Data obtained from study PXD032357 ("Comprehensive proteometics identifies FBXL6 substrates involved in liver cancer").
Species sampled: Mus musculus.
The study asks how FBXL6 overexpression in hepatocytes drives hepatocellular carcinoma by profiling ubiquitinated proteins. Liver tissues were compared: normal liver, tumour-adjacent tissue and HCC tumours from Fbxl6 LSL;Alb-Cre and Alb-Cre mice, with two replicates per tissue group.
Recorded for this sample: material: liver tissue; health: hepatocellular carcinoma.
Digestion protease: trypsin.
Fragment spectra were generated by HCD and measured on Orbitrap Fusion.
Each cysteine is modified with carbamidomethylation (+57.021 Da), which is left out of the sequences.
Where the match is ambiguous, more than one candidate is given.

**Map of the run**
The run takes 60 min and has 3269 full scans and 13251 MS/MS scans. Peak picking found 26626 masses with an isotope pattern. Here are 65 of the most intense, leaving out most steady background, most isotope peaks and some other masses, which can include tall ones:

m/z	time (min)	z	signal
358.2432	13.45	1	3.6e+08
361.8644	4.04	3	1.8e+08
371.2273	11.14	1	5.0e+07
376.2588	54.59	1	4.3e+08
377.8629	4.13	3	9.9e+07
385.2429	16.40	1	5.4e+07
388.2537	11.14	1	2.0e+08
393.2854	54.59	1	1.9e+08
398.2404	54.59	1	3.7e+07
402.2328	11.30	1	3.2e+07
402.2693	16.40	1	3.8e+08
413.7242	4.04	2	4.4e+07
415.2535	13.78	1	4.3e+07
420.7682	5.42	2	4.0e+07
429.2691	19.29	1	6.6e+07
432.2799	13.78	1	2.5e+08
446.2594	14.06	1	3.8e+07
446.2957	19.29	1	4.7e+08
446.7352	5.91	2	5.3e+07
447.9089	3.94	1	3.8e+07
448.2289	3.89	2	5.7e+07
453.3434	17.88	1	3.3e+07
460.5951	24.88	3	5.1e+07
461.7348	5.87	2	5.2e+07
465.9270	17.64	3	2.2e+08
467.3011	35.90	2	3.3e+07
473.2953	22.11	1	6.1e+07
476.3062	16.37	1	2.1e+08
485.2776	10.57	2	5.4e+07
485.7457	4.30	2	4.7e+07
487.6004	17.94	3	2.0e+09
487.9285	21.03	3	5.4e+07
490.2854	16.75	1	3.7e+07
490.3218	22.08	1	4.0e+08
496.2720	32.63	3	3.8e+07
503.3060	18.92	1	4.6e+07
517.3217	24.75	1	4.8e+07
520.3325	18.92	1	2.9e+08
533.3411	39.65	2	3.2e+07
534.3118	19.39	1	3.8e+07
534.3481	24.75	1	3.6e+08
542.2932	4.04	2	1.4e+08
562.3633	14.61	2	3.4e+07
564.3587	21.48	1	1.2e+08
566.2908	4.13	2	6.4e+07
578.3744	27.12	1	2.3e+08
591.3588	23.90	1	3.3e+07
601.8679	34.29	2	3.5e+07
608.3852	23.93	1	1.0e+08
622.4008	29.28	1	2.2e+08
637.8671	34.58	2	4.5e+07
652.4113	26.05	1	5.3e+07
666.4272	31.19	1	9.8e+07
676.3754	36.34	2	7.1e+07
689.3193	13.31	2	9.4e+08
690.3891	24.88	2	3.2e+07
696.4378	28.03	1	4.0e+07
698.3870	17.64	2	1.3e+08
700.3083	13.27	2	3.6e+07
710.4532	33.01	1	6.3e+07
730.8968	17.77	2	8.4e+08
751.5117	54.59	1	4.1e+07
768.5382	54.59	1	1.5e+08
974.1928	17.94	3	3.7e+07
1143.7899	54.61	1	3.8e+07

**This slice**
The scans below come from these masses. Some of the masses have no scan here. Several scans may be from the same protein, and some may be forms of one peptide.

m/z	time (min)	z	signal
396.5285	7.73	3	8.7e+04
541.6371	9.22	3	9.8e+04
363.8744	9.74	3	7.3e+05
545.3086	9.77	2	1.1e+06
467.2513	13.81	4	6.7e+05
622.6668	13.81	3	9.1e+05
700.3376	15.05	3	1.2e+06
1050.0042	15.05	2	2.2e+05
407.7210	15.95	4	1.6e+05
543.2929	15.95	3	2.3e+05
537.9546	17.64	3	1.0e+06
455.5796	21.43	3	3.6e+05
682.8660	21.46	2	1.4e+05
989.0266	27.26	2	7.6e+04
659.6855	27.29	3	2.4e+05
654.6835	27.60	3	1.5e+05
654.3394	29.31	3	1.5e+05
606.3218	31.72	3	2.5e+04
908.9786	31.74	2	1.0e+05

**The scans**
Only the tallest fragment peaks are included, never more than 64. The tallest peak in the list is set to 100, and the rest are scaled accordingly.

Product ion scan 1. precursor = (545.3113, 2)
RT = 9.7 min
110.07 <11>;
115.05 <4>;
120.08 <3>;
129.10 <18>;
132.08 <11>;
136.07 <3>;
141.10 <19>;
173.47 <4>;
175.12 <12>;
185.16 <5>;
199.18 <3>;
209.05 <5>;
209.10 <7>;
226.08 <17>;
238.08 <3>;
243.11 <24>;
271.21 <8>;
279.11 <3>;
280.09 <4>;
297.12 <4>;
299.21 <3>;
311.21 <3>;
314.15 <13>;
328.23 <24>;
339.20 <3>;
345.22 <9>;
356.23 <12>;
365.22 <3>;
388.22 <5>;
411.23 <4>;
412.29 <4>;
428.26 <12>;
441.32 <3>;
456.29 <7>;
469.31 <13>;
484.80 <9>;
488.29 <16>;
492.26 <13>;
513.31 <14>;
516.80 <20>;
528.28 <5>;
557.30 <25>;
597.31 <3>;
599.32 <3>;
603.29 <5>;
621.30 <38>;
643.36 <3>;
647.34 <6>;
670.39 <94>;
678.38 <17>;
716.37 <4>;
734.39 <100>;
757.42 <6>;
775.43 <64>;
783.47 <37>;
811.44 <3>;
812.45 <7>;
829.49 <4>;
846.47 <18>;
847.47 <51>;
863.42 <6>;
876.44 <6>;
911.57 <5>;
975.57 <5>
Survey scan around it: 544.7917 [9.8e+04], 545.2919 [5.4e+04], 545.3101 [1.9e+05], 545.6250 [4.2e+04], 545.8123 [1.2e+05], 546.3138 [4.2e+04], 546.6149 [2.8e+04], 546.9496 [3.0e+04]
Top candidate: K(+114.04)LLEM(+15.99)GLR
Posterior probability: 0.90
From: Nicotinate phosphoribosyltransferase (Naprt, Q8CC86)
Fragment assignments:
110.07 <11> = n/a;
115.05 <4> = n/a;
120.08 <3> = n/a;
129.10 <18> = n/a;
132.08 <11> = n/a;
136.07 <3> = n/a;
141.10 <19> = n/a;
173.47 <4> = n/a;
175.12 <12> = y1;
185.16 <5> = n/a;
199.18 <3> = n/a;
209.05 <5> = n/a;
209.10 <7> = n/a;
226.08 <17> = n/a;
238.08 <3> = n/a;
243.11 <24> = n/a;
271.21 <8> = n/a;
279.11 <3> = n/a;
280.09 <4> = n/a;
297.12 <4> = n/a;
299.21 <3> = n/a;
311.21 <3> = n/a;
314.15 <13> = n/a;
328.23 <24> = a2;
339.20 <3> = b2-NH3;
345.22 <9> = y3;
356.23 <12> = b2;
365.22 <3> = n/a;
388.22 <5> = n/a;
411.23 <4> = n/a;
412.29 <4> = n/a;
428.26 <12> = y4-CH4SO;
441.32 <3> = a3;
456.29 <7> = n/a;
469.31 <13> = b3;
484.80 <9> = n/a;
488.29 <16> = n/a;
492.26 <13> = y4;
513.31 <14> = p-CH4SO^2;
516.80 <20> = n/a;
528.28 <5> = n/a;
557.30 <25> = y5-CH4SO;
597.31 <3> = n/a;
599.32 <3> = n/a;
603.29 <5> = y5-H2O;
621.30 <38> = y5;
643.36 <3> = n/a;
647.34 <6> = n/a;
670.39 <94> = y6-CH4SO;
678.38 <17> = n/a;
716.37 <4> = y6-H2O;
734.39 <100> = y6;
757.42 <6> = n/a;
775.43 <64> = n/a;
783.47 <37> = y7-CH4SO;
811.44 <3> = n/a;
812.45 <7> = n/a;
829.49 <4> = n/a;
846.47 <18> = n/a;
847.47 <51> = y7;
863.42 <6> = n/a;
876.44 <6> = n/a;
911.57 <5> = n/a;
975.57 <5> = n/a
Likely also present: NQAPPGLYTK/2 at m/z 544.79, with b2 (243.11); b3 (314.15); y3 (411.23); y6 (678.38); y7 (775.43); y8 (846.47)

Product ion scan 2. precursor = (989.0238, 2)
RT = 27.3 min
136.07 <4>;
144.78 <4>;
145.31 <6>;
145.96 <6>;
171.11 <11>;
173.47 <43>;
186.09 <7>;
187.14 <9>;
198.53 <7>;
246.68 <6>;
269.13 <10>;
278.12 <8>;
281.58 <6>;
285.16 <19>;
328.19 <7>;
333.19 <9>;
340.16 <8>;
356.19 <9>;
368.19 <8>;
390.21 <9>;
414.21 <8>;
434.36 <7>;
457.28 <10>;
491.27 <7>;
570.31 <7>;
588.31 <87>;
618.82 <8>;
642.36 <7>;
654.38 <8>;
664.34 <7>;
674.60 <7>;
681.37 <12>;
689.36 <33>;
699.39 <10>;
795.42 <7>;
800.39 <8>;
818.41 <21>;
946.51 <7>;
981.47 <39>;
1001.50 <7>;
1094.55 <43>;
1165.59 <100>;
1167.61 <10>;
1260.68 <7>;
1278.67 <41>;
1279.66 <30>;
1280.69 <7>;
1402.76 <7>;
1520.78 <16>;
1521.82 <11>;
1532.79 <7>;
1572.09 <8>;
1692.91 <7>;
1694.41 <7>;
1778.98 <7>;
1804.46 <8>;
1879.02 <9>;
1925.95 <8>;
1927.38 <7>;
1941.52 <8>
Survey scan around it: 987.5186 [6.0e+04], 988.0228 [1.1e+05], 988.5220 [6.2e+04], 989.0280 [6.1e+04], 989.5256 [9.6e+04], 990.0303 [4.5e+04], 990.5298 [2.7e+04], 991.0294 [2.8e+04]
Top candidate: VANATK(+114.04)IALYETPTGWK
Posterior probability: 0.99
From: Phosphoglucomutase-1 (Pgm1, Q9D0F9)
Fragment assignments:
136.07 <4> = Imm-Y;
144.78 <4> = n/a;
145.31 <6> = n/a;
145.96 <6> = n/a;
171.11 <11> = b2;
173.47 <43> = n/a;
186.09 <7> = AN internal;
187.14 <9> = n/a;
198.53 <7> = n/a;
246.68 <6> = n/a;
269.13 <10> = n/a;
278.12 <8> = n/a;
281.58 <6> = n/a;
285.16 <19> = b3;
328.19 <7> = n/a;
333.19 <9> = y2;
340.16 <8> = n/a;
356.19 <9> = b4;
368.19 <8> = n/a;
390.21 <9> = y3;
414.21 <8> = n/a;
434.36 <7> = n/a;
457.28 <10> = TK(+114.04)I internal;
491.27 <7> = y4;
570.31 <7> = y5-H2O;
588.31 <87> = y5;
618.82 <8> = n/a;
642.36 <7> = n/a;
654.38 <8> = n/a;
664.34 <7> = n/a;
674.60 <7> = n/a;
681.37 <12> = b6-H2O;
689.36 <33> = y6;
699.39 <10> = b6;
795.42 <7> = b7-NH3;
800.39 <8> = y7-H2O;
818.41 <21> = y7;
946.51 <7> = n/a;
981.47 <39> = y8;
1001.50 <7> = n/a;
1094.55 <43> = y9;
1165.59 <100> = y10;
1167.61 <10> = n/a;
1260.68 <7> = y11-H2O;
1278.67 <41> = y11;
1279.66 <30> = n/a;
1280.69 <7> = n/a;
1402.76 <7> = n/a;
1520.78 <16> = y12;
1521.82 <11> = n/a;
1532.79 <7> = n/a;
1572.09 <8> = n/a;
1692.91 <7> = y14;
1694.41 <7> = n/a;
1778.98 <7> = n/a;
1804.46 <8> = n/a;
1879.02 <9> = n/a;
1925.95 <8> = n/a;
1927.38 <7> = n/a;
1941.52 <8> = n/a

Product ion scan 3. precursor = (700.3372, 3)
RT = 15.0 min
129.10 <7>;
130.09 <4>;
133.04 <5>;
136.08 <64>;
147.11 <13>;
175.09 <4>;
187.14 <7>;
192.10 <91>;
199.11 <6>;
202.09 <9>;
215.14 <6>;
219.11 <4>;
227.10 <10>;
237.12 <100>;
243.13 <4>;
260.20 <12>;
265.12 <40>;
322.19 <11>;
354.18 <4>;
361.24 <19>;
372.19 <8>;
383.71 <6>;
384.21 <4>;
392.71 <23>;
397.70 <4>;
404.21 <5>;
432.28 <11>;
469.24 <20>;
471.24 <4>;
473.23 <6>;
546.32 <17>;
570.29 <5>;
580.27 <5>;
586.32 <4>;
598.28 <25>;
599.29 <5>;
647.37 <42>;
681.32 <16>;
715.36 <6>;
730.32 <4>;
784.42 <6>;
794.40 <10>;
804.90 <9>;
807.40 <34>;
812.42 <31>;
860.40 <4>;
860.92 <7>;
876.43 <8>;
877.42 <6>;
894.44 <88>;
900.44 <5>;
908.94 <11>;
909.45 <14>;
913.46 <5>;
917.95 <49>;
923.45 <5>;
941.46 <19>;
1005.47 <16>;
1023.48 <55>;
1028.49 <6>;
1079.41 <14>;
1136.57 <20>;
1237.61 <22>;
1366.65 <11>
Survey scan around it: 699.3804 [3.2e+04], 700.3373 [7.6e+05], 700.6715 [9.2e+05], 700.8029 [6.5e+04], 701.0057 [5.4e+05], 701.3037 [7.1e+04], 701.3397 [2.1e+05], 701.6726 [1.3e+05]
Top candidate: YTPEK(+114.04)ETLESCTNATLK
Posterior probability: 0.99
From: Cationic amino acid transporter 2 (Slc7a2, P18581)
Fragment assignments:
129.10 <7> = y1-H2O;
130.09 <4> = y1-NH3;
133.04 <5> = Imm-C(cam);
136.08 <64> = Imm-Y;
147.11 <13> = y1;
175.09 <4> = n/a;
187.14 <7> = TL-CO internal;
192.10 <91> = n/a;
199.11 <6> = TP internal;
202.09 <9> = n/a;
215.14 <6> = TL internal;
219.11 <4> = n/a;
227.10 <10> = PE internal;
237.12 <100> = a2;
243.13 <4> = LE internal;
260.20 <12> = y2;
265.12 <40> = b2;
322.19 <11> = n/a;
354.18 <4> = EK(+114.04)-H2O internal;
361.24 <19> = y3;
372.19 <8> = EK(+114.04) internal;
383.71 <6> = n/a;
384.21 <4> = n/a;
392.71 <23> = n/a;
397.70 <4> = n/a;
404.21 <5> = y7^2;
432.28 <11> = y4;
469.24 <20> = PEK(+114.04) internal;
471.24 <4> = n/a;
473.23 <6> = K(+114.04)ET internal;
546.32 <17> = y5;
570.29 <5> = TPEK(+114.04) internal;
580.27 <5> = n/a;
586.32 <4> = K(+114.04)ETL internal;
598.28 <25> = PEK(+114.04)E internal;
599.29 <5> = n/a;
647.37 <42> = y6;
681.32 <16> = n/a;
715.36 <6> = n/a;
730.32 <4> = n/a;
784.42 <6> = n/a;
794.40 <10> = n/a;
804.90 <9> = y13^2;
807.40 <34> = y7;
812.42 <31> = PEK(+114.04)ETL internal;
860.40 <4> = n/a;
860.92 <7> = n/a;
876.43 <8> = y8-H2O;
877.42 <6> = y8-NH3;
894.44 <88> = y8;
900.44 <5> = n/a;
908.94 <11> = y15-H2O^2;
909.45 <14> = y15-H2O^2 isotope;
913.46 <5> = n/a;
917.95 <49> = y15^2;
923.45 <5> = n/a;
941.46 <19> = n/a;
1005.47 <16> = y9-H2O;
1023.48 <55> = y9;
1028.49 <6> = n/a;
1079.41 <14> = n/a;
1136.57 <20> = y10;
1237.61 <22> = y11;
1366.65 <11> = y12

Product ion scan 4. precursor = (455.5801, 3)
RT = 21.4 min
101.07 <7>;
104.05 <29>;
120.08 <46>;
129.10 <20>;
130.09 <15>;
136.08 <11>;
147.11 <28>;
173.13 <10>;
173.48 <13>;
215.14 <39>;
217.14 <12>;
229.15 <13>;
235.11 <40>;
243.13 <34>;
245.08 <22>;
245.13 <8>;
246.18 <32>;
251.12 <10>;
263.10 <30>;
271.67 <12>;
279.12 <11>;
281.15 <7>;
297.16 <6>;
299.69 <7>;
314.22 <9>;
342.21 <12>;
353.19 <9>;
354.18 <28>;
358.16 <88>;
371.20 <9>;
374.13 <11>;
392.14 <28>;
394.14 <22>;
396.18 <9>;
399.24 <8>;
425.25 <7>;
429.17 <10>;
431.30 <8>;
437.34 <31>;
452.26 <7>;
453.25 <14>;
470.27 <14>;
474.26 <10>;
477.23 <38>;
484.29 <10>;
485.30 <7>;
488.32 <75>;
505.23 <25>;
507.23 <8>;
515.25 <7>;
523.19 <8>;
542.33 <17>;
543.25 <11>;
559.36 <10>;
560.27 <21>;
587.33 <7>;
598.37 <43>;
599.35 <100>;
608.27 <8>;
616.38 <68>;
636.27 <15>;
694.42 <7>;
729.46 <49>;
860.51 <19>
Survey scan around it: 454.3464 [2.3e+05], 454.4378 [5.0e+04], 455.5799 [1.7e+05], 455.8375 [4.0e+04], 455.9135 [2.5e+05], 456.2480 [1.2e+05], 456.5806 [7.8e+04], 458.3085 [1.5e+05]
Top candidate: LEDFMIQK(+114.04)VK
Posterior probability: 0.99
From: Cytochrome P450 2A12 (Cyp2a12, P56593)
Fragment assignments:
101.07 <7> = Imm-Q;
104.05 <29> = Imm-M;
120.08 <46> = Imm-F;
129.10 <20> = y1-H2O;
130.09 <15> = y1-NH3;
136.08 <11> = n/a;
147.11 <28> = y1;
173.13 <10> = n/a;
173.48 <13> = n/a;
215.14 <39> = a2;
217.14 <12> = MI-CO internal;
229.15 <13> = y2-NH3;
235.11 <40> = DF-CO internal;
243.13 <34> = b2;
245.08 <22> = ED internal;
245.13 <8> = MI internal;
246.18 <32> = y2;
251.12 <10> = FM-CO internal;
263.10 <30> = DF internal;
271.67 <12> = n/a;
279.12 <11> = FM internal;
281.15 <7> = n/a;
297.16 <6> = n/a;
299.69 <7> = n/a;
314.22 <9> = K(+114.04)V-CO internal;
342.21 <12> = K(+114.04)V internal;
353.19 <9> = n/a;
354.18 <28> = n/a;
358.16 <88> = b3;
371.20 <9> = QK(+114.04) internal;
374.13 <11> = n/a;
392.14 <28> = EDF internal;
394.14 <22> = DFM internal;
396.18 <9> = n/a;
399.24 <8> = n/a;
425.25 <7> = n/a;
429.17 <10> = n/a;
431.30 <8> = n/a;
437.34 <31> = n/a;
452.26 <7> = n/a;
453.25 <14> = n/a;
470.27 <14> = QK(+114.04)V internal;
474.26 <10> = n/a;
477.23 <38> = a4;
484.29 <10> = IQK(+114.04) internal;
485.30 <7> = n/a;
488.32 <75> = y3;
505.23 <25> = b4;
507.23 <8> = DFMI internal;
515.25 <7> = n/a;
523.19 <8> = EDFM internal;
542.33 <17> = n/a;
543.25 <11> = n/a;
559.36 <10> = n/a;
560.27 <21> = n/a;
587.33 <7> = n/a;
598.37 <43> = y4-H2O;
599.35 <100> = y4-NH3;
608.27 <8> = a5;
616.38 <68> = y4;
636.27 <15> = b5;
694.42 <7> = n/a;
729.46 <49> = y5;
860.51 <19> = y6

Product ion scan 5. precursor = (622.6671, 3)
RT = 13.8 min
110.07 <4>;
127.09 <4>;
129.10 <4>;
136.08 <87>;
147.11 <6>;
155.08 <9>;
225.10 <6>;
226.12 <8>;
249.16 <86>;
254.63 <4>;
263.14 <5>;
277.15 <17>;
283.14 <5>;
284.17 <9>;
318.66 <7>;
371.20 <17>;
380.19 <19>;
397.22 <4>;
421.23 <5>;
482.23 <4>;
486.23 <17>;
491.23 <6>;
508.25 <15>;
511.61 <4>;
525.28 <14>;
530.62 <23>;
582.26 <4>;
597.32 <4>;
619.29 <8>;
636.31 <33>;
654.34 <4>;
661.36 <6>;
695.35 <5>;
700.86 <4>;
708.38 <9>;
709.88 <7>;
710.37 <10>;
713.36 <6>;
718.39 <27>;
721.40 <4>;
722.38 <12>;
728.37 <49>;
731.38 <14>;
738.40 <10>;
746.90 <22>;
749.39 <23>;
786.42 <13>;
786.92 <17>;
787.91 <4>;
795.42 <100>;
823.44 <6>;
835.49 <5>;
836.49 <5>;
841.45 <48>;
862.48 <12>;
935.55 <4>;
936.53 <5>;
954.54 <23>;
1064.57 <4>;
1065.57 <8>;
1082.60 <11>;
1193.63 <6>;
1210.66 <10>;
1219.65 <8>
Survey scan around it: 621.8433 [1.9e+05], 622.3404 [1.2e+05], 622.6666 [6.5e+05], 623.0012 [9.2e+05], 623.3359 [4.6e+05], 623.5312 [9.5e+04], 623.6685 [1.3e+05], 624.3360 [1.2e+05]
Top candidate: YLPGPQQQIIK(+114.04)DSHK
Posterior probability: 0.99
From: Cytochrome P450 2A12 (Cyp2a12, P56593)
Fragment assignments:
110.07 <4> = Imm-H;
127.09 <4> = PG-CO internal;
129.10 <4> = y1-H2O;
136.08 <87> = Imm-Y;
147.11 <6> = y1;
155.08 <9> = PG internal;
225.10 <6> = SH internal;
226.12 <8> = PQ internal;
249.16 <86> = a2;
254.63 <4> = n/a;
263.14 <5> = n/a;
277.15 <17> = b2;
283.14 <5> = GPQ internal;
284.17 <9> = y2;
318.66 <7> = n/a;
371.20 <17> = y3;
380.19 <19> = PGPQ internal;
397.22 <4> = n/a;
421.23 <5> = y6^2;
482.23 <4> = PQQQ internal;
486.23 <17> = y4;
491.23 <6> = n/a;
508.25 <15> = PGPQQ internal;
511.61 <4> = n/a;
525.28 <14> = n/a;
530.62 <23> = y13^3;
582.26 <4> = K(+114.04)DSH internal;
597.32 <4> = y9-NH3^2;
619.29 <8> = n/a;
636.31 <33> = PGPQQQ internal;
654.34 <4> = n/a;
661.36 <6> = n/a;
695.35 <5> = n/a;
700.86 <4> = n/a;
708.38 <9> = n/a;
709.88 <7> = y11-NH3^2;
710.37 <10> = y5-H2O;
713.36 <6> = n/a;
718.39 <27> = y11^2;
721.40 <4> = n/a;
722.38 <12> = n/a;
728.37 <49> = y5;
731.38 <14> = n/a;
738.40 <10> = n/a;
746.90 <22> = y12^2;
749.39 <23> = n/a;
786.42 <13> = y13-H2O^2;
786.92 <17> = y13-NH3^2;
787.91 <4> = n/a;
795.42 <100> = y13^2;
823.44 <6> = y6-H2O;
835.49 <5> = n/a;
836.49 <5> = n/a;
841.45 <48> = y6;
862.48 <12> = n/a;
935.55 <4> = n/a;
936.53 <5> = y7-H2O;
954.54 <23> = y7;
1064.57 <4> = n/a;
1065.57 <8> = y8-NH3;
1082.60 <11> = y8;
1193.63 <6> = y9-NH3;
1210.66 <10> = y9;
1219.65 <8> = n/a

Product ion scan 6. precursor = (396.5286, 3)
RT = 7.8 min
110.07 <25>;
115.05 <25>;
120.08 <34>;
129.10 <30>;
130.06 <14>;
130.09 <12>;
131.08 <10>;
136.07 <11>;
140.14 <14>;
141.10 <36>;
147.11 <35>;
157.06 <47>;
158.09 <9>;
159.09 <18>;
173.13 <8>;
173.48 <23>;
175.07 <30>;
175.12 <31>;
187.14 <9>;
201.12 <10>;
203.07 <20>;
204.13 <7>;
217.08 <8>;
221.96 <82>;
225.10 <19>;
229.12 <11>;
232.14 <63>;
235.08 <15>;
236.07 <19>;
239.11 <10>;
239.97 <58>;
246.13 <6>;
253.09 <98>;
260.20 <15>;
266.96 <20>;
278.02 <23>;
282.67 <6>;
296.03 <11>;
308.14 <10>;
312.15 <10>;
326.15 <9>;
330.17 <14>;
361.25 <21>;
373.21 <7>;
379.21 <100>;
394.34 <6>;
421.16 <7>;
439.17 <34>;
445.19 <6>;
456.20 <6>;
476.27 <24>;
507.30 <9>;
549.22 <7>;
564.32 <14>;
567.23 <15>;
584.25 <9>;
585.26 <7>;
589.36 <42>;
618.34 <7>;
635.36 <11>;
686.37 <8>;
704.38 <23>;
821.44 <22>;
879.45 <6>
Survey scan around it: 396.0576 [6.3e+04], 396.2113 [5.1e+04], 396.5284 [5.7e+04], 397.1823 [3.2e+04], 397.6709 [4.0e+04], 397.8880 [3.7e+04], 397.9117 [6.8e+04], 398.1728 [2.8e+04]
Top candidate: DHWQK(+114.04)FGR
Posterior probability: 0.99
From: Phosphoglucomutase-1 (Pgm1, Q9D0F9)
Fragment assignments:
110.07 <25> = Imm-H;
115.05 <25> = n/a;
120.08 <34> = Imm-F;
129.10 <30> = n/a;
130.06 <14> = n/a;
130.09 <12> = n/a;
131.08 <10> = n/a;
136.07 <11> = n/a;
140.14 <14> = n/a;
141.10 <36> = n/a;
147.11 <35> = n/a;
157.06 <47> = n/a;
158.09 <9> = y1-NH3;
159.09 <18> = Imm-W;
173.13 <8> = n/a;
173.48 <23> = n/a;
175.07 <30> = n/a;
175.12 <31> = y1;
187.14 <9> = n/a;
201.12 <10> = n/a;
203.07 <20> = n/a;
204.13 <7> = n/a;
217.08 <8> = n/a;
221.96 <82> = n/a;
225.10 <19> = a2;
229.12 <11> = n/a;
232.14 <63> = y2;
235.08 <15> = b2-H2O;
236.07 <19> = n/a;
239.11 <10> = n/a;
239.97 <58> = n/a;
246.13 <6> = n/a;
253.09 <98> = b2;
260.20 <15> = n/a;
266.96 <20> = n/a;
278.02 <23> = n/a;
282.67 <6> = n/a;
296.03 <11> = n/a;
308.14 <10> = n/a;
312.15 <10> = n/a;
326.15 <9> = n/a;
330.17 <14> = n/a;
361.25 <21> = n/a;
373.21 <7> = n/a;
379.21 <100> = y3;
394.34 <6> = n/a;
421.16 <7> = b3-H2O;
439.17 <34> = b3;
445.19 <6> = n/a;
456.20 <6> = n/a;
476.27 <24> = n/a;
507.30 <9> = n/a;
549.22 <7> = b4-H2O;
564.32 <14> = n/a;
567.23 <15> = b4;
584.25 <9> = n/a;
585.26 <7> = n/a;
589.36 <42> = n/a;
618.34 <7> = n/a;
635.36 <11> = n/a;
686.37 <8> = n/a;
704.38 <23> = n/a;
821.44 <22> = n/a;
879.45 <6> = n/a

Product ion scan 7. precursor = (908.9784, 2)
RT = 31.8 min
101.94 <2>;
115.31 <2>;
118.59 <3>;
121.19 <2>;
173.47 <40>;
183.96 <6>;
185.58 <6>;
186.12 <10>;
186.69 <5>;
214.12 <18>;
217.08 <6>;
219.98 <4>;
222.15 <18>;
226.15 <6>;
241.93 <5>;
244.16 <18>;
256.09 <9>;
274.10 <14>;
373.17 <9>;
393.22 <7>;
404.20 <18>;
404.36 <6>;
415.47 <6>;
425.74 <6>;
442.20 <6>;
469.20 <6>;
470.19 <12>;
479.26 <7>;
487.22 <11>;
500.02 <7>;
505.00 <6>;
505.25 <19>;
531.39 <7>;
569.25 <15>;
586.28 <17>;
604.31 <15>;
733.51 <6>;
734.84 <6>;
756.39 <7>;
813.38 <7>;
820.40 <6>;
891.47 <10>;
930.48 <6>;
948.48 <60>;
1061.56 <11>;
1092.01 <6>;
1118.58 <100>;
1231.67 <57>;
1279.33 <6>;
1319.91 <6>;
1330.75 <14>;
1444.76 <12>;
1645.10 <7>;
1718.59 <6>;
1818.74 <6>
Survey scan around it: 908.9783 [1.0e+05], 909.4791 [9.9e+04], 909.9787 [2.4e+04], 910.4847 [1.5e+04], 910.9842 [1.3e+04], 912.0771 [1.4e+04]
Top candidate: GSEVNVIGIGTSVVTCPK
Posterior probability: 0.99
From: Nicotinate phosphoribosyltransferase (Naprt, Q8CC86)
Fragment assignments:
101.94 <2> = n/a;
115.31 <2> = n/a;
118.59 <3> = n/a;
121.19 <2> = n/a;
173.47 <40> = n/a;
183.96 <6> = n/a;
185.58 <6> = n/a;
186.12 <10> = VN-CO internal;
186.69 <5> = n/a;
214.12 <18> = VN internal;
217.08 <6> = SE internal;
219.98 <4> = n/a;
222.15 <18> = n/a;
226.15 <6> = y2-H2O;
241.93 <5> = n/a;
244.16 <18> = y2;
256.09 <9> = b3-H2O;
274.10 <14> = b3;
373.17 <9> = b4;
393.22 <7> = n/a;
404.20 <18> = y3;
404.36 <6> = n/a;
415.47 <6> = n/a;
425.74 <6> = n/a;
442.20 <6> = n/a;
469.20 <6> = b5-H2O;
470.19 <12> = b5-NH3;
479.26 <7> = n/a;
487.22 <11> = b5;
500.02 <7> = n/a;
505.00 <6> = n/a;
505.25 <19> = y4;
531.39 <7> = n/a;
569.25 <15> = b6-NH3;
586.28 <17> = b6;
604.31 <15> = y5;
733.51 <6> = n/a;
734.84 <6> = n/a;
756.39 <7> = b8;
813.38 <7> = n/a;
820.40 <6> = n/a;
891.47 <10> = y8;
930.48 <6> = y9-H2O;
948.48 <60> = y9;
1061.56 <11> = y10;
1092.01 <6> = n/a;
1118.58 <100> = y11;
1231.67 <57> = y12;
1279.33 <6> = n/a;
1319.91 <6> = n/a;
1330.75 <14> = y13;
1444.76 <12> = y14;
1645.10 <7> = n/a;
1718.59 <6> = n/a;
1818.74 <6> = n/a

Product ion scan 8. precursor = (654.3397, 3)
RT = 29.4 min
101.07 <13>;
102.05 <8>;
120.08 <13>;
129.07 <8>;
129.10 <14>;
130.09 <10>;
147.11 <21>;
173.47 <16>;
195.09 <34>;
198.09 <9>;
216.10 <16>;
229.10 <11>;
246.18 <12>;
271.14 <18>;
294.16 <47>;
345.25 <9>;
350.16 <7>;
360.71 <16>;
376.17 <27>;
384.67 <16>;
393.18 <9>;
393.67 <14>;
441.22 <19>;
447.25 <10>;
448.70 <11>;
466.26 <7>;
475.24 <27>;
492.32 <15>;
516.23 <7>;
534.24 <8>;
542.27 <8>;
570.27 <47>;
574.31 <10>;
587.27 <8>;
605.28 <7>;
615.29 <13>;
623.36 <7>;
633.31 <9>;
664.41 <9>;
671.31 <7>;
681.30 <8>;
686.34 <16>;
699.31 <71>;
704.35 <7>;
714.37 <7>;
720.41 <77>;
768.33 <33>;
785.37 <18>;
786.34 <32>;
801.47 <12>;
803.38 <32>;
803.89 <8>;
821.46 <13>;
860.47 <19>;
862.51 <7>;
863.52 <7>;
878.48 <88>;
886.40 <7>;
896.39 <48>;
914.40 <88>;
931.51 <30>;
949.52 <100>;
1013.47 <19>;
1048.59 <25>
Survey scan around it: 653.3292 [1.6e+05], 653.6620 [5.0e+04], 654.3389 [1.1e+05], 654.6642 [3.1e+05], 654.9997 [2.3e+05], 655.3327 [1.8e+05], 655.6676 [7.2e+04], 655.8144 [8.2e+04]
Top candidate: LK(+114.04)GEMMDLQHGSLFLK
Posterior probability: 0.90
From: L-lactate dehydrogenase A chain (Ldha, P06151)
Fragment assignments:
101.07 <13> = Imm-Q;
102.05 <8> = Imm-E;
120.08 <13> = Imm-F;
129.07 <8> = n/a;
129.10 <14> = y1-H2O;
130.09 <10> = y1-NH3;
147.11 <21> = y1;
173.47 <16> = n/a;
195.09 <34> = n/a;
198.09 <9> = n/a;
216.10 <16> = n/a;
229.10 <11> = n/a;
246.18 <12> = n/a;
271.14 <18> = n/a;
294.16 <47> = n/a;
345.25 <9> = n/a;
350.16 <7> = n/a;
360.71 <16> = n/a;
376.17 <27> = n/a;
384.67 <16> = n/a;
393.18 <9> = n/a;
393.67 <14> = n/a;
441.22 <19> = n/a;
447.25 <10> = n/a;
448.70 <11> = n/a;
466.26 <7> = n/a;
475.24 <27> = n/a;
492.32 <15> = n/a;
516.23 <7> = n/a;
534.24 <8> = n/a;
542.27 <8> = n/a;
570.27 <47> = n/a;
574.31 <10> = n/a;
587.27 <8> = n/a;
605.28 <7> = n/a;
615.29 <13> = n/a;
623.36 <7> = n/a;
633.31 <9> = n/a;
664.41 <9> = y6;
671.31 <7> = n/a;
681.30 <8> = n/a;
686.34 <16> = n/a;
699.31 <71> = n/a;
704.35 <7> = n/a;
714.37 <7> = n/a;
720.41 <77> = n/a;
768.33 <33> = n/a;
785.37 <18> = n/a;
786.34 <32> = n/a;
801.47 <12> = y7;
803.38 <32> = y14^2;
803.89 <8> = n/a;
821.46 <13> = n/a;
860.47 <19> = n/a;
862.51 <7> = n/a;
863.52 <7> = n/a;
878.48 <88> = n/a;
886.40 <7> = n/a;
896.39 <48> = n/a;
914.40 <88> = n/a;
931.51 <30> = n/a;
949.52 <100> = n/a;
1013.47 <19> = n/a;
1048.59 <25> = n/a

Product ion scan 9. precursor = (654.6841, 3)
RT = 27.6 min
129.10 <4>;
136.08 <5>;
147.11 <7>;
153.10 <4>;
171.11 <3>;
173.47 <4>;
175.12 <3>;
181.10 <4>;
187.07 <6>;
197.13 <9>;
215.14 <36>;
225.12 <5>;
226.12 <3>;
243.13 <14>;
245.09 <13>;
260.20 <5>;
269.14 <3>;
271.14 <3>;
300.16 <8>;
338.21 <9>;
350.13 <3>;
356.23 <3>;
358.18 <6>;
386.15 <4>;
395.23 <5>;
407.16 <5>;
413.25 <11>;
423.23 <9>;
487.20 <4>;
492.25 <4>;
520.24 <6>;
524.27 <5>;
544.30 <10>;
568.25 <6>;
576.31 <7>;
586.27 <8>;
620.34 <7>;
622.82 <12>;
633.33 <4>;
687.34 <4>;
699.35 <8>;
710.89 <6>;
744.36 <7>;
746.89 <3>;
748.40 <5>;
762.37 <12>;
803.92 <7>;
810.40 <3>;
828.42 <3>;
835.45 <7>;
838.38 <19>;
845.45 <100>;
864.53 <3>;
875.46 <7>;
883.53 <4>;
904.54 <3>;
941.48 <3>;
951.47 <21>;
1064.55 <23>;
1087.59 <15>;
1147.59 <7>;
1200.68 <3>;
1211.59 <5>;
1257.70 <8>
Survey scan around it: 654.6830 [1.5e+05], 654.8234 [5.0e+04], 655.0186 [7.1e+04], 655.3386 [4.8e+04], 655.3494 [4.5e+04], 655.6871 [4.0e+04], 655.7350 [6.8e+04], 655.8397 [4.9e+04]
Top candidate: ELLGEYGLK(+114.04)PQCTVIK
Posterior probability: 0.99
From: Ubiquitin-like protein ISG15 (Isg15, Q64339)
Fragment assignments:
129.10 <4> = y1-H2O;
136.08 <5> = Imm-Y;
147.11 <7> = y1;
153.10 <4> = n/a;
171.11 <3> = LG internal;
173.47 <4> = n/a;
175.12 <3> = n/a;
181.10 <4> = n/a;
187.07 <6> = GE internal;
197.13 <9> = n/a;
215.14 <36> = a2;
225.12 <5> = b2-H2O;
226.12 <3> = PQ internal;
243.13 <14> = b2;
245.09 <13> = n/a;
260.20 <5> = y2;
269.14 <3> = n/a;
271.14 <3> = n/a;
300.16 <8> = LGE internal;
338.21 <9> = b3-H2O;
350.13 <3> = GEY internal;
356.23 <3> = LK(+114.04) internal;
358.18 <6> = n/a;
386.15 <4> = PQC internal;
395.23 <5> = b4-H2O;
407.16 <5> = GEYG internal;
413.25 <11> = GLK(+114.04) internal;
423.23 <9> = y7^2;
487.20 <4> = PQCT internal;
492.25 <4> = n/a;
520.24 <6> = n/a;
524.27 <5> = b5-H2O;
544.30 <10> = y8^2;
568.25 <6> = n/a;
576.31 <7> = YGLK(+114.04) internal;
586.27 <8> = PQCTV internal;
620.34 <7> = y5;
622.82 <12> = n/a;
633.33 <4> = n/a;
687.34 <4> = b6-H2O;
699.35 <8> = PQCTVI internal;
710.89 <6> = y11^2;
744.36 <7> = b7-H2O;
746.89 <3> = n/a;
748.40 <5> = y6;
762.37 <12> = b7;
803.92 <7> = y13^2;
810.40 <3> = n/a;
828.42 <3> = n/a;
835.45 <7> = n/a;
838.38 <19> = n/a;
845.45 <100> = y7;
864.53 <3> = n/a;
875.46 <7> = n/a;
883.53 <4> = n/a;
904.54 <3> = n/a;
941.48 <3> = n/a;
951.47 <21> = n/a;
1064.55 <23> = n/a;
1087.59 <15> = y8;
1147.59 <7> = n/a;
1200.68 <3> = y9;
1211.59 <5> = n/a;
1257.70 <8> = y10

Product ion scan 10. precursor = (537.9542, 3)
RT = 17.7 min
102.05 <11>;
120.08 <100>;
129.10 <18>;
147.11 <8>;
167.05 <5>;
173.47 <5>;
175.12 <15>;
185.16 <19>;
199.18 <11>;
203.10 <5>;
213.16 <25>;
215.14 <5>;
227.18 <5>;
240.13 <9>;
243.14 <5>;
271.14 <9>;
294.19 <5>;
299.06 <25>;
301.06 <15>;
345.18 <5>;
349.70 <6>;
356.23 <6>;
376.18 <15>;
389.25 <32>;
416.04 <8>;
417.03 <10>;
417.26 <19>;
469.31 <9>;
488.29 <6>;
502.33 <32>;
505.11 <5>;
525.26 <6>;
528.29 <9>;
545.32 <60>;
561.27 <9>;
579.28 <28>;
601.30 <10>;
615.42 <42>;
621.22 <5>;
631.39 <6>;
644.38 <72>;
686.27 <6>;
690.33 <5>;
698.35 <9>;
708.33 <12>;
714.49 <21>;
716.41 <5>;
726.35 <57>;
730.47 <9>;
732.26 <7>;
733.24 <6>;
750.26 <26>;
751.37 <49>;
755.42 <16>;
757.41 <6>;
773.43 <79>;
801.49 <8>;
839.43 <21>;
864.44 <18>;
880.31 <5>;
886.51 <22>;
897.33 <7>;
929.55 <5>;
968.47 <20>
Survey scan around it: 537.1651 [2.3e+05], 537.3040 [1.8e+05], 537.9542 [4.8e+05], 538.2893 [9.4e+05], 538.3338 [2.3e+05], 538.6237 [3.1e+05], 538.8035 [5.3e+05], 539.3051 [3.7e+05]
Top candidate: KTDSFFLEVQK(+114.04)R
Posterior probability: 0.99
From: Zinc finger ZZ-type and EF-hand domain-containing protein 1 (Zzef1, Q5SSH7)
Fragment assignments:
102.05 <11> = Imm-E;
120.08 <100> = Imm-F;
129.10 <18> = n/a;
147.11 <8> = n/a;
167.05 <5> = n/a;
173.47 <5> = n/a;
175.12 <15> = y1;
185.16 <19> = n/a;
199.18 <11> = n/a;
203.10 <5> = n/a;
213.16 <25> = n/a;
215.14 <5> = n/a;
227.18 <5> = n/a;
240.13 <9> = n/a;
243.14 <5> = n/a;
271.14 <9> = n/a;
294.19 <5> = n/a;
299.06 <25> = n/a;
301.06 <15> = n/a;
345.18 <5> = b3;
349.70 <6> = n/a;
356.23 <6> = n/a;
376.18 <15> = n/a;
389.25 <32> = n/a;
416.04 <8> = n/a;
417.03 <10> = n/a;
417.26 <19> = y2;
469.31 <9> = n/a;
488.29 <6> = n/a;
502.33 <32> = n/a;
505.11 <5> = n/a;
525.26 <6> = b9-H2O^2;
528.29 <9> = y3-NH3;
545.32 <60> = y3;
561.27 <9> = b5-H2O;
579.28 <28> = b5;
601.30 <10> = n/a;
615.42 <42> = n/a;
621.22 <5> = n/a;
631.39 <6> = n/a;
644.38 <72> = y4;
686.27 <6> = n/a;
690.33 <5> = n/a;
698.35 <9> = a6;
708.33 <12> = b6-H2O;
714.49 <21> = n/a;
716.41 <5> = n/a;
726.35 <57> = b6;
730.47 <9> = n/a;
732.26 <7> = n/a;
733.24 <6> = n/a;
750.26 <26> = n/a;
751.37 <49> = n/a;
755.42 <16> = y5-H2O;
757.41 <6> = n/a;
773.43 <79> = y5;
801.49 <8> = n/a;
839.43 <21> = b7;
864.44 <18> = n/a;
880.31 <5> = n/a;
886.51 <22> = y6;
897.33 <7> = n/a;
929.55 <5> = n/a;
968.47 <20> = b8

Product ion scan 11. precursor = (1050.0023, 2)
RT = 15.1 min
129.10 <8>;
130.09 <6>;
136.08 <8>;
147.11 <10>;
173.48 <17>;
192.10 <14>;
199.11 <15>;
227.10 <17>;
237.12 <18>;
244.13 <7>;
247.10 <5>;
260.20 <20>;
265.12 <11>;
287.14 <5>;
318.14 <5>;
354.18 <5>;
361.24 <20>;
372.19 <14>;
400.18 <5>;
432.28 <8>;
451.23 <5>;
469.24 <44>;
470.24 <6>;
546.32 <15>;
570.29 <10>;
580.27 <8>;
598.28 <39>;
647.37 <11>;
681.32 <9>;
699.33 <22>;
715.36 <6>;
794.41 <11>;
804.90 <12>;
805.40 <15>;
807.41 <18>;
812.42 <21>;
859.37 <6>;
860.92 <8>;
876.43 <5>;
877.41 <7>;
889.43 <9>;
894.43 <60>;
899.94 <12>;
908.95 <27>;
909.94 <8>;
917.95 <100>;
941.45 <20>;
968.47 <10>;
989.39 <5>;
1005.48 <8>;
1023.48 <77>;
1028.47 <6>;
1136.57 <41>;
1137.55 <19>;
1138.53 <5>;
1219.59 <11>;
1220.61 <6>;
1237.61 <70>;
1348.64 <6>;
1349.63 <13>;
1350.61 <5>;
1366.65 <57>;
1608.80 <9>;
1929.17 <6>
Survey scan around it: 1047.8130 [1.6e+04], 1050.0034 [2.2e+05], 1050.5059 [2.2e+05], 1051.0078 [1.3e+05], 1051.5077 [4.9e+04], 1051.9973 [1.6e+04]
The same neutral mass as scan 3, in a different charge state and at about the same time. Shared peaks include that scan's y7, y8, y9, y10, y11, y12, y13^2 and y15^2.
Top candidate: YTPEK(+114.04)ETLESCTNATLK
Posterior probability: 0.99
From: Cationic amino acid transporter 2 (Slc7a2, P18581)
Fragment assignments:
129.10 <8> = y1-H2O;
130.09 <6> = y1-NH3;
136.08 <8> = Imm-Y;
147.11 <10> = y1;
173.48 <17> = n/a;
192.10 <14> = n/a;
199.11 <15> = TP internal;
227.10 <17> = PE internal;
237.12 <18> = a2;
244.13 <7> = n/a;
247.10 <5> = b2-H2O;
260.20 <20> = y2;
265.12 <11> = b2;
287.14 <5> = TNA internal;
318.14 <5> = n/a;
354.18 <5> = EK(+114.04)-H2O internal;
361.24 <20> = y3;
372.19 <14> = EK(+114.04) internal;
400.18 <5> = n/a;
432.28 <8> = y4;
451.23 <5> = PEK(+114.04)-H2O internal;
469.24 <44> = PEK(+114.04) internal;
470.24 <6> = n/a;
546.32 <15> = y5;
570.29 <10> = TPEK(+114.04) internal;
580.27 <8> = n/a;
598.28 <39> = PEK(+114.04)E internal;
647.37 <11> = y6;
681.32 <9> = n/a;
699.33 <22> = PEK(+114.04)ET internal;
715.36 <6> = n/a;
794.41 <11> = n/a;
804.90 <12> = y13^2;
805.40 <15> = y13^2 isotope;
807.41 <18> = y7;
812.42 <21> = n/a;
859.37 <6> = n/a;
860.92 <8> = n/a;
876.43 <5> = y8-H2O;
877.41 <7> = y8-NH3;
889.43 <9> = n/a;
894.43 <60> = y8;
899.94 <12> = n/a;
908.95 <27> = y15-H2O^2;
909.94 <8> = n/a;
917.95 <100> = y15^2;
941.45 <20> = n/a;
968.47 <10> = y16^2;
989.39 <5> = n/a;
1005.48 <8> = n/a;
1023.48 <77> = y9;
1028.47 <6> = n/a;
1136.57 <41> = y10;
1137.55 <19> = n/a;
1138.53 <5> = n/a;
1219.59 <11> = y11-H2O;
1220.61 <6> = n/a;
1237.61 <70> = y11;
1348.64 <6> = y12-H2O;
1349.63 <13> = y12-NH3;
1350.61 <5> = n/a;
1366.65 <57> = y12;
1608.80 <9> = y13;
1929.17 <6> = n/a

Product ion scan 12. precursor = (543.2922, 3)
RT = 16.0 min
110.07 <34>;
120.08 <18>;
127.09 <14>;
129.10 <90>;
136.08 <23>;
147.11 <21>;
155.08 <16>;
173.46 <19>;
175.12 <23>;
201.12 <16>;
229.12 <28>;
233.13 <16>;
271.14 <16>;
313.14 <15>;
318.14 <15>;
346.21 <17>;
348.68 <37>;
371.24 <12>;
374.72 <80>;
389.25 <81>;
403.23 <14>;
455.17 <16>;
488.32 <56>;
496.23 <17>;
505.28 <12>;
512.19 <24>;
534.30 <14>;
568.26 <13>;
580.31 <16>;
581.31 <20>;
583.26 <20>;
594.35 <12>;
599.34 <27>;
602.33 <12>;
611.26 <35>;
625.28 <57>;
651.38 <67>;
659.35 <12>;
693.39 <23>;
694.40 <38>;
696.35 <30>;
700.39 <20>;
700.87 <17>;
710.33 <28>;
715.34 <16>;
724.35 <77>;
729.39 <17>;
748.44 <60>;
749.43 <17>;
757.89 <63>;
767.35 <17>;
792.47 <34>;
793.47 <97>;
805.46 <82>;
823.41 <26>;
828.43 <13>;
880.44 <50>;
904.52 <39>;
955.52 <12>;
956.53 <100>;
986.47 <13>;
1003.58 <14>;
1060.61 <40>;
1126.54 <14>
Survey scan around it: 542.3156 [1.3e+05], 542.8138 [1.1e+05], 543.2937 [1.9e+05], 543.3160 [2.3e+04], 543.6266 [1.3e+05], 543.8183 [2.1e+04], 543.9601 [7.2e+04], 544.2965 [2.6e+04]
Top candidate: IDAMHGVVGPYVK(+114.04)K
Posterior probability: 0.99
From: Phosphoglucomutase-1 (Pgm1, Q9D0F9)
Fragment assignments:
110.07 <34> = Imm-H;
120.08 <18> = n/a;
127.09 <14> = GP-CO internal;
129.10 <90> = y1-H2O;
136.08 <23> = Imm-Y;
147.11 <21> = y1;
155.08 <16> = GP internal;
173.46 <19> = n/a;
175.12 <23> = n/a;
201.12 <16> = a2;
229.12 <28> = b2;
233.13 <16> = n/a;
271.14 <16> = n/a;
313.14 <15> = b6^2;
318.14 <15> = GPY internal;
346.21 <17> = n/a;
348.68 <37> = n/a;
371.24 <12> = y2-H2O;
374.72 <80> = y5^2;
389.25 <81> = y2;
403.23 <14> = y6^2;
455.17 <16> = DAMH internal;
488.32 <56> = y3;
496.23 <17> = n/a;
505.28 <12> = n/a;
512.19 <24> = n/a;
534.30 <14> = n/a;
568.26 <13> = b5;
580.31 <16> = n/a;
581.31 <20> = n/a;
583.26 <20> = n/a;
594.35 <12> = n/a;
599.34 <27> = y10^2;
602.33 <12> = PYVK(+114.04) internal;
611.26 <35> = n/a;
625.28 <57> = b6;
651.38 <67> = y4;
659.35 <12> = n/a;
693.39 <23> = n/a;
694.40 <38> = n/a;
696.35 <30> = a7;
700.39 <20> = y12^2;
700.87 <17> = n/a;
710.33 <28> = n/a;
715.34 <16> = n/a;
724.35 <77> = b7;
729.39 <17> = n/a;
748.44 <60> = y5;
749.43 <17> = n/a;
757.89 <63> = y13^2;
767.35 <17> = n/a;
792.47 <34> = n/a;
793.47 <97> = n/a;
805.46 <82> = y6;
823.41 <26> = b8;
828.43 <13> = n/a;
880.44 <50> = b9;
904.52 <39> = y7;
955.52 <12> = n/a;
956.53 <100> = n/a;
986.47 <13> = n/a;
1003.58 <14> = y8;
1060.61 <40> = y9;
1126.54 <14> = n/a

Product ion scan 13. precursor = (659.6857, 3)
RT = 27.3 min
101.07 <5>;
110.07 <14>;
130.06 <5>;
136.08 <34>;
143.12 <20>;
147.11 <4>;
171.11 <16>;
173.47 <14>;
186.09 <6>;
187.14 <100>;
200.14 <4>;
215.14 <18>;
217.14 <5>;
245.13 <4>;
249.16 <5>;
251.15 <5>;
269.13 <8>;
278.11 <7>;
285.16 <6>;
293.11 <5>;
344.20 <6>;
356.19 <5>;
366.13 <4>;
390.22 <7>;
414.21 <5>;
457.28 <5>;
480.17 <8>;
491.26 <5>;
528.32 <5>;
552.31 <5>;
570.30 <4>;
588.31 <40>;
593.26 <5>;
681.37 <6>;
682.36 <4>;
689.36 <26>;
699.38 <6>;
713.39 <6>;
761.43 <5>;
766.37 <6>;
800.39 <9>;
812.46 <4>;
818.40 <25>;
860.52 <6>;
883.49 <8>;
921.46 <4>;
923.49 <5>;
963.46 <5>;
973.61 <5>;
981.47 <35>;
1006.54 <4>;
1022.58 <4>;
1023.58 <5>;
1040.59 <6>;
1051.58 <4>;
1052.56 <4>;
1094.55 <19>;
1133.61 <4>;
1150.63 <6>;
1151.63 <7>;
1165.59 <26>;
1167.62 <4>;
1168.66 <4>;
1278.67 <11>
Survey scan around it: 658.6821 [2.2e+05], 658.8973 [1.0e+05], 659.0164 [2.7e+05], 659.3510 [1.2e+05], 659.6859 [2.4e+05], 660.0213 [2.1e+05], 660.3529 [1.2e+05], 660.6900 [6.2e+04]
Same neutral mass as scan 2, in a different charge state and at about the same time. Shared peaks include scan 2's y4, y5, y6, y7, y8, y9, y10 and y11.
Top candidate: VANATK(+114.04)IALYETPTGWK
Posterior probability: 0.99
From: Phosphoglucomutase-1 (Pgm1, Q9D0F9)
Fragment assignments:
101.07 <5> = n/a;
110.07 <14> = n/a;
130.06 <5> = n/a;
136.08 <34> = Imm-Y;
143.12 <20> = a2;
147.11 <4> = y1;
171.11 <16> = b2;
173.47 <14> = n/a;
186.09 <6> = AN internal;
187.14 <100> = n/a;
200.14 <4> = n/a;
215.14 <18> = n/a;
217.14 <5> = n/a;
245.13 <4> = n/a;
249.16 <5> = n/a;
251.15 <5> = n/a;
269.13 <8> = n/a;
278.11 <7> = n/a;
285.16 <6> = b3;
293.11 <5> = YE internal;
344.20 <6> = n/a;
356.19 <5> = b4;
366.13 <4> = n/a;
390.22 <7> = y3;
414.21 <5> = n/a;
457.28 <5> = TK(+114.04)I internal;
480.17 <8> = n/a;
491.26 <5> = y4;
528.32 <5> = ATK(+114.04)I internal;
552.31 <5> = n/a;
570.30 <4> = y5-H2O;
588.31 <40> = y5;
593.26 <5> = n/a;
681.37 <6> = b6-H2O;
682.36 <4> = n/a;
689.36 <26> = y6;
699.38 <6> = b6;
713.39 <6> = n/a;
761.43 <5> = n/a;
766.37 <6> = n/a;
800.39 <9> = y7-H2O;
812.46 <4> = b7;
818.40 <25> = y7;
860.52 <6> = n/a;
883.49 <8> = b8;
921.46 <4> = n/a;
923.49 <5> = n/a;
963.46 <5> = y8-H2O;
973.61 <5> = n/a;
981.47 <35> = y8;
1006.54 <4> = n/a;
1022.58 <4> = n/a;
1023.58 <5> = n/a;
1040.59 <6> = n/a;
1051.58 <4> = n/a;
1052.56 <4> = n/a;
1094.55 <19> = y9;
1133.61 <4> = n/a;
1150.63 <6> = n/a;
1151.63 <7> = n/a;
1165.59 <26> = y10;
1167.62 <4> = n/a;
1168.66 <4> = n/a;
1278.67 <11> = y11

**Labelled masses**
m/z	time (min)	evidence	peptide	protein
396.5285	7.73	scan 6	DHWQK(+114.04)FGR	Pgm1
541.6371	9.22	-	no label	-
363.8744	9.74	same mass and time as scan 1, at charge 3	K(+114.04)LLEM(+15.99)GLR	Naprt
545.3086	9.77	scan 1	K(+114.04)LLEM(+15.99)GLR	Naprt
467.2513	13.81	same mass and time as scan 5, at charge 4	YLPGPQQQIIK(+114.04)DSHK	Cyp2a12
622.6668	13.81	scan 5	YLPGPQQQIIK(+114.04)DSHK	Cyp2a12
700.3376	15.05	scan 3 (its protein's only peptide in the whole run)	YTPEK(+114.04)ETLESCTNATLK	Slc7a2 (rests on one peptide)
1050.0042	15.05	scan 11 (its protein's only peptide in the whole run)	YTPEK(+114.04)ETLESCTNATLK	Slc7a2 (rests on one peptide)
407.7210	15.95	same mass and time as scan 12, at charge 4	IDAMHGVVGPYVK(+114.04)K	Pgm1
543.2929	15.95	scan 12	IDAMHGVVGPYVK(+114.04)K	Pgm1
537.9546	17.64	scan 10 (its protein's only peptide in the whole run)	KTDSFFLEVQK(+114.04)R	Zzef1 (rests on one peptide)
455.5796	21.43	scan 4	LEDFMIQK(+114.04)VK	Cyp2a12
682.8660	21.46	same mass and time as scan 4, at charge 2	LEDFMIQK(+114.04)VK	Cyp2a12
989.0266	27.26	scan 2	VANATK(+114.04)IALYETPTGWK	Pgm1
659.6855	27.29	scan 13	VANATK(+114.04)IALYETPTGWK	Pgm1
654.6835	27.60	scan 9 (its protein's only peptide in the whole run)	ELLGEYGLK(+114.04)PQCTVIK	Isg15 (rests on one peptide)
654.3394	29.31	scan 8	LK(+114.04)GEMMDLQHGSLFLK	Ldha
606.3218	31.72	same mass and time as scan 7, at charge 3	GSEVNVIGIGTSVVTCPK	Naprt
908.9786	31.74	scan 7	GSEVNVIGIGTSVVTCPK	Naprt

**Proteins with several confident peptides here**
- Scans 1 and 7: 2 peptides of Nicotinate phosphoribosyltransferase (Naprt, Q8CC86). These scans cover residues 164-171 and 370-387 of its 538 residues.
- Scans 2, 6, 12 and 13: 3 peptides of Phosphoglucomutase-1 (Pgm1, Q9D0F9). These scans cover residues 222-235, 344-360 and 415-422 of its 562 residues.
- Scans 4 and 5: 2 peptides of Cytochrome P450 2A12 (Cyp2a12, P56593). These scans cover residues 228-252 of its 492 residues.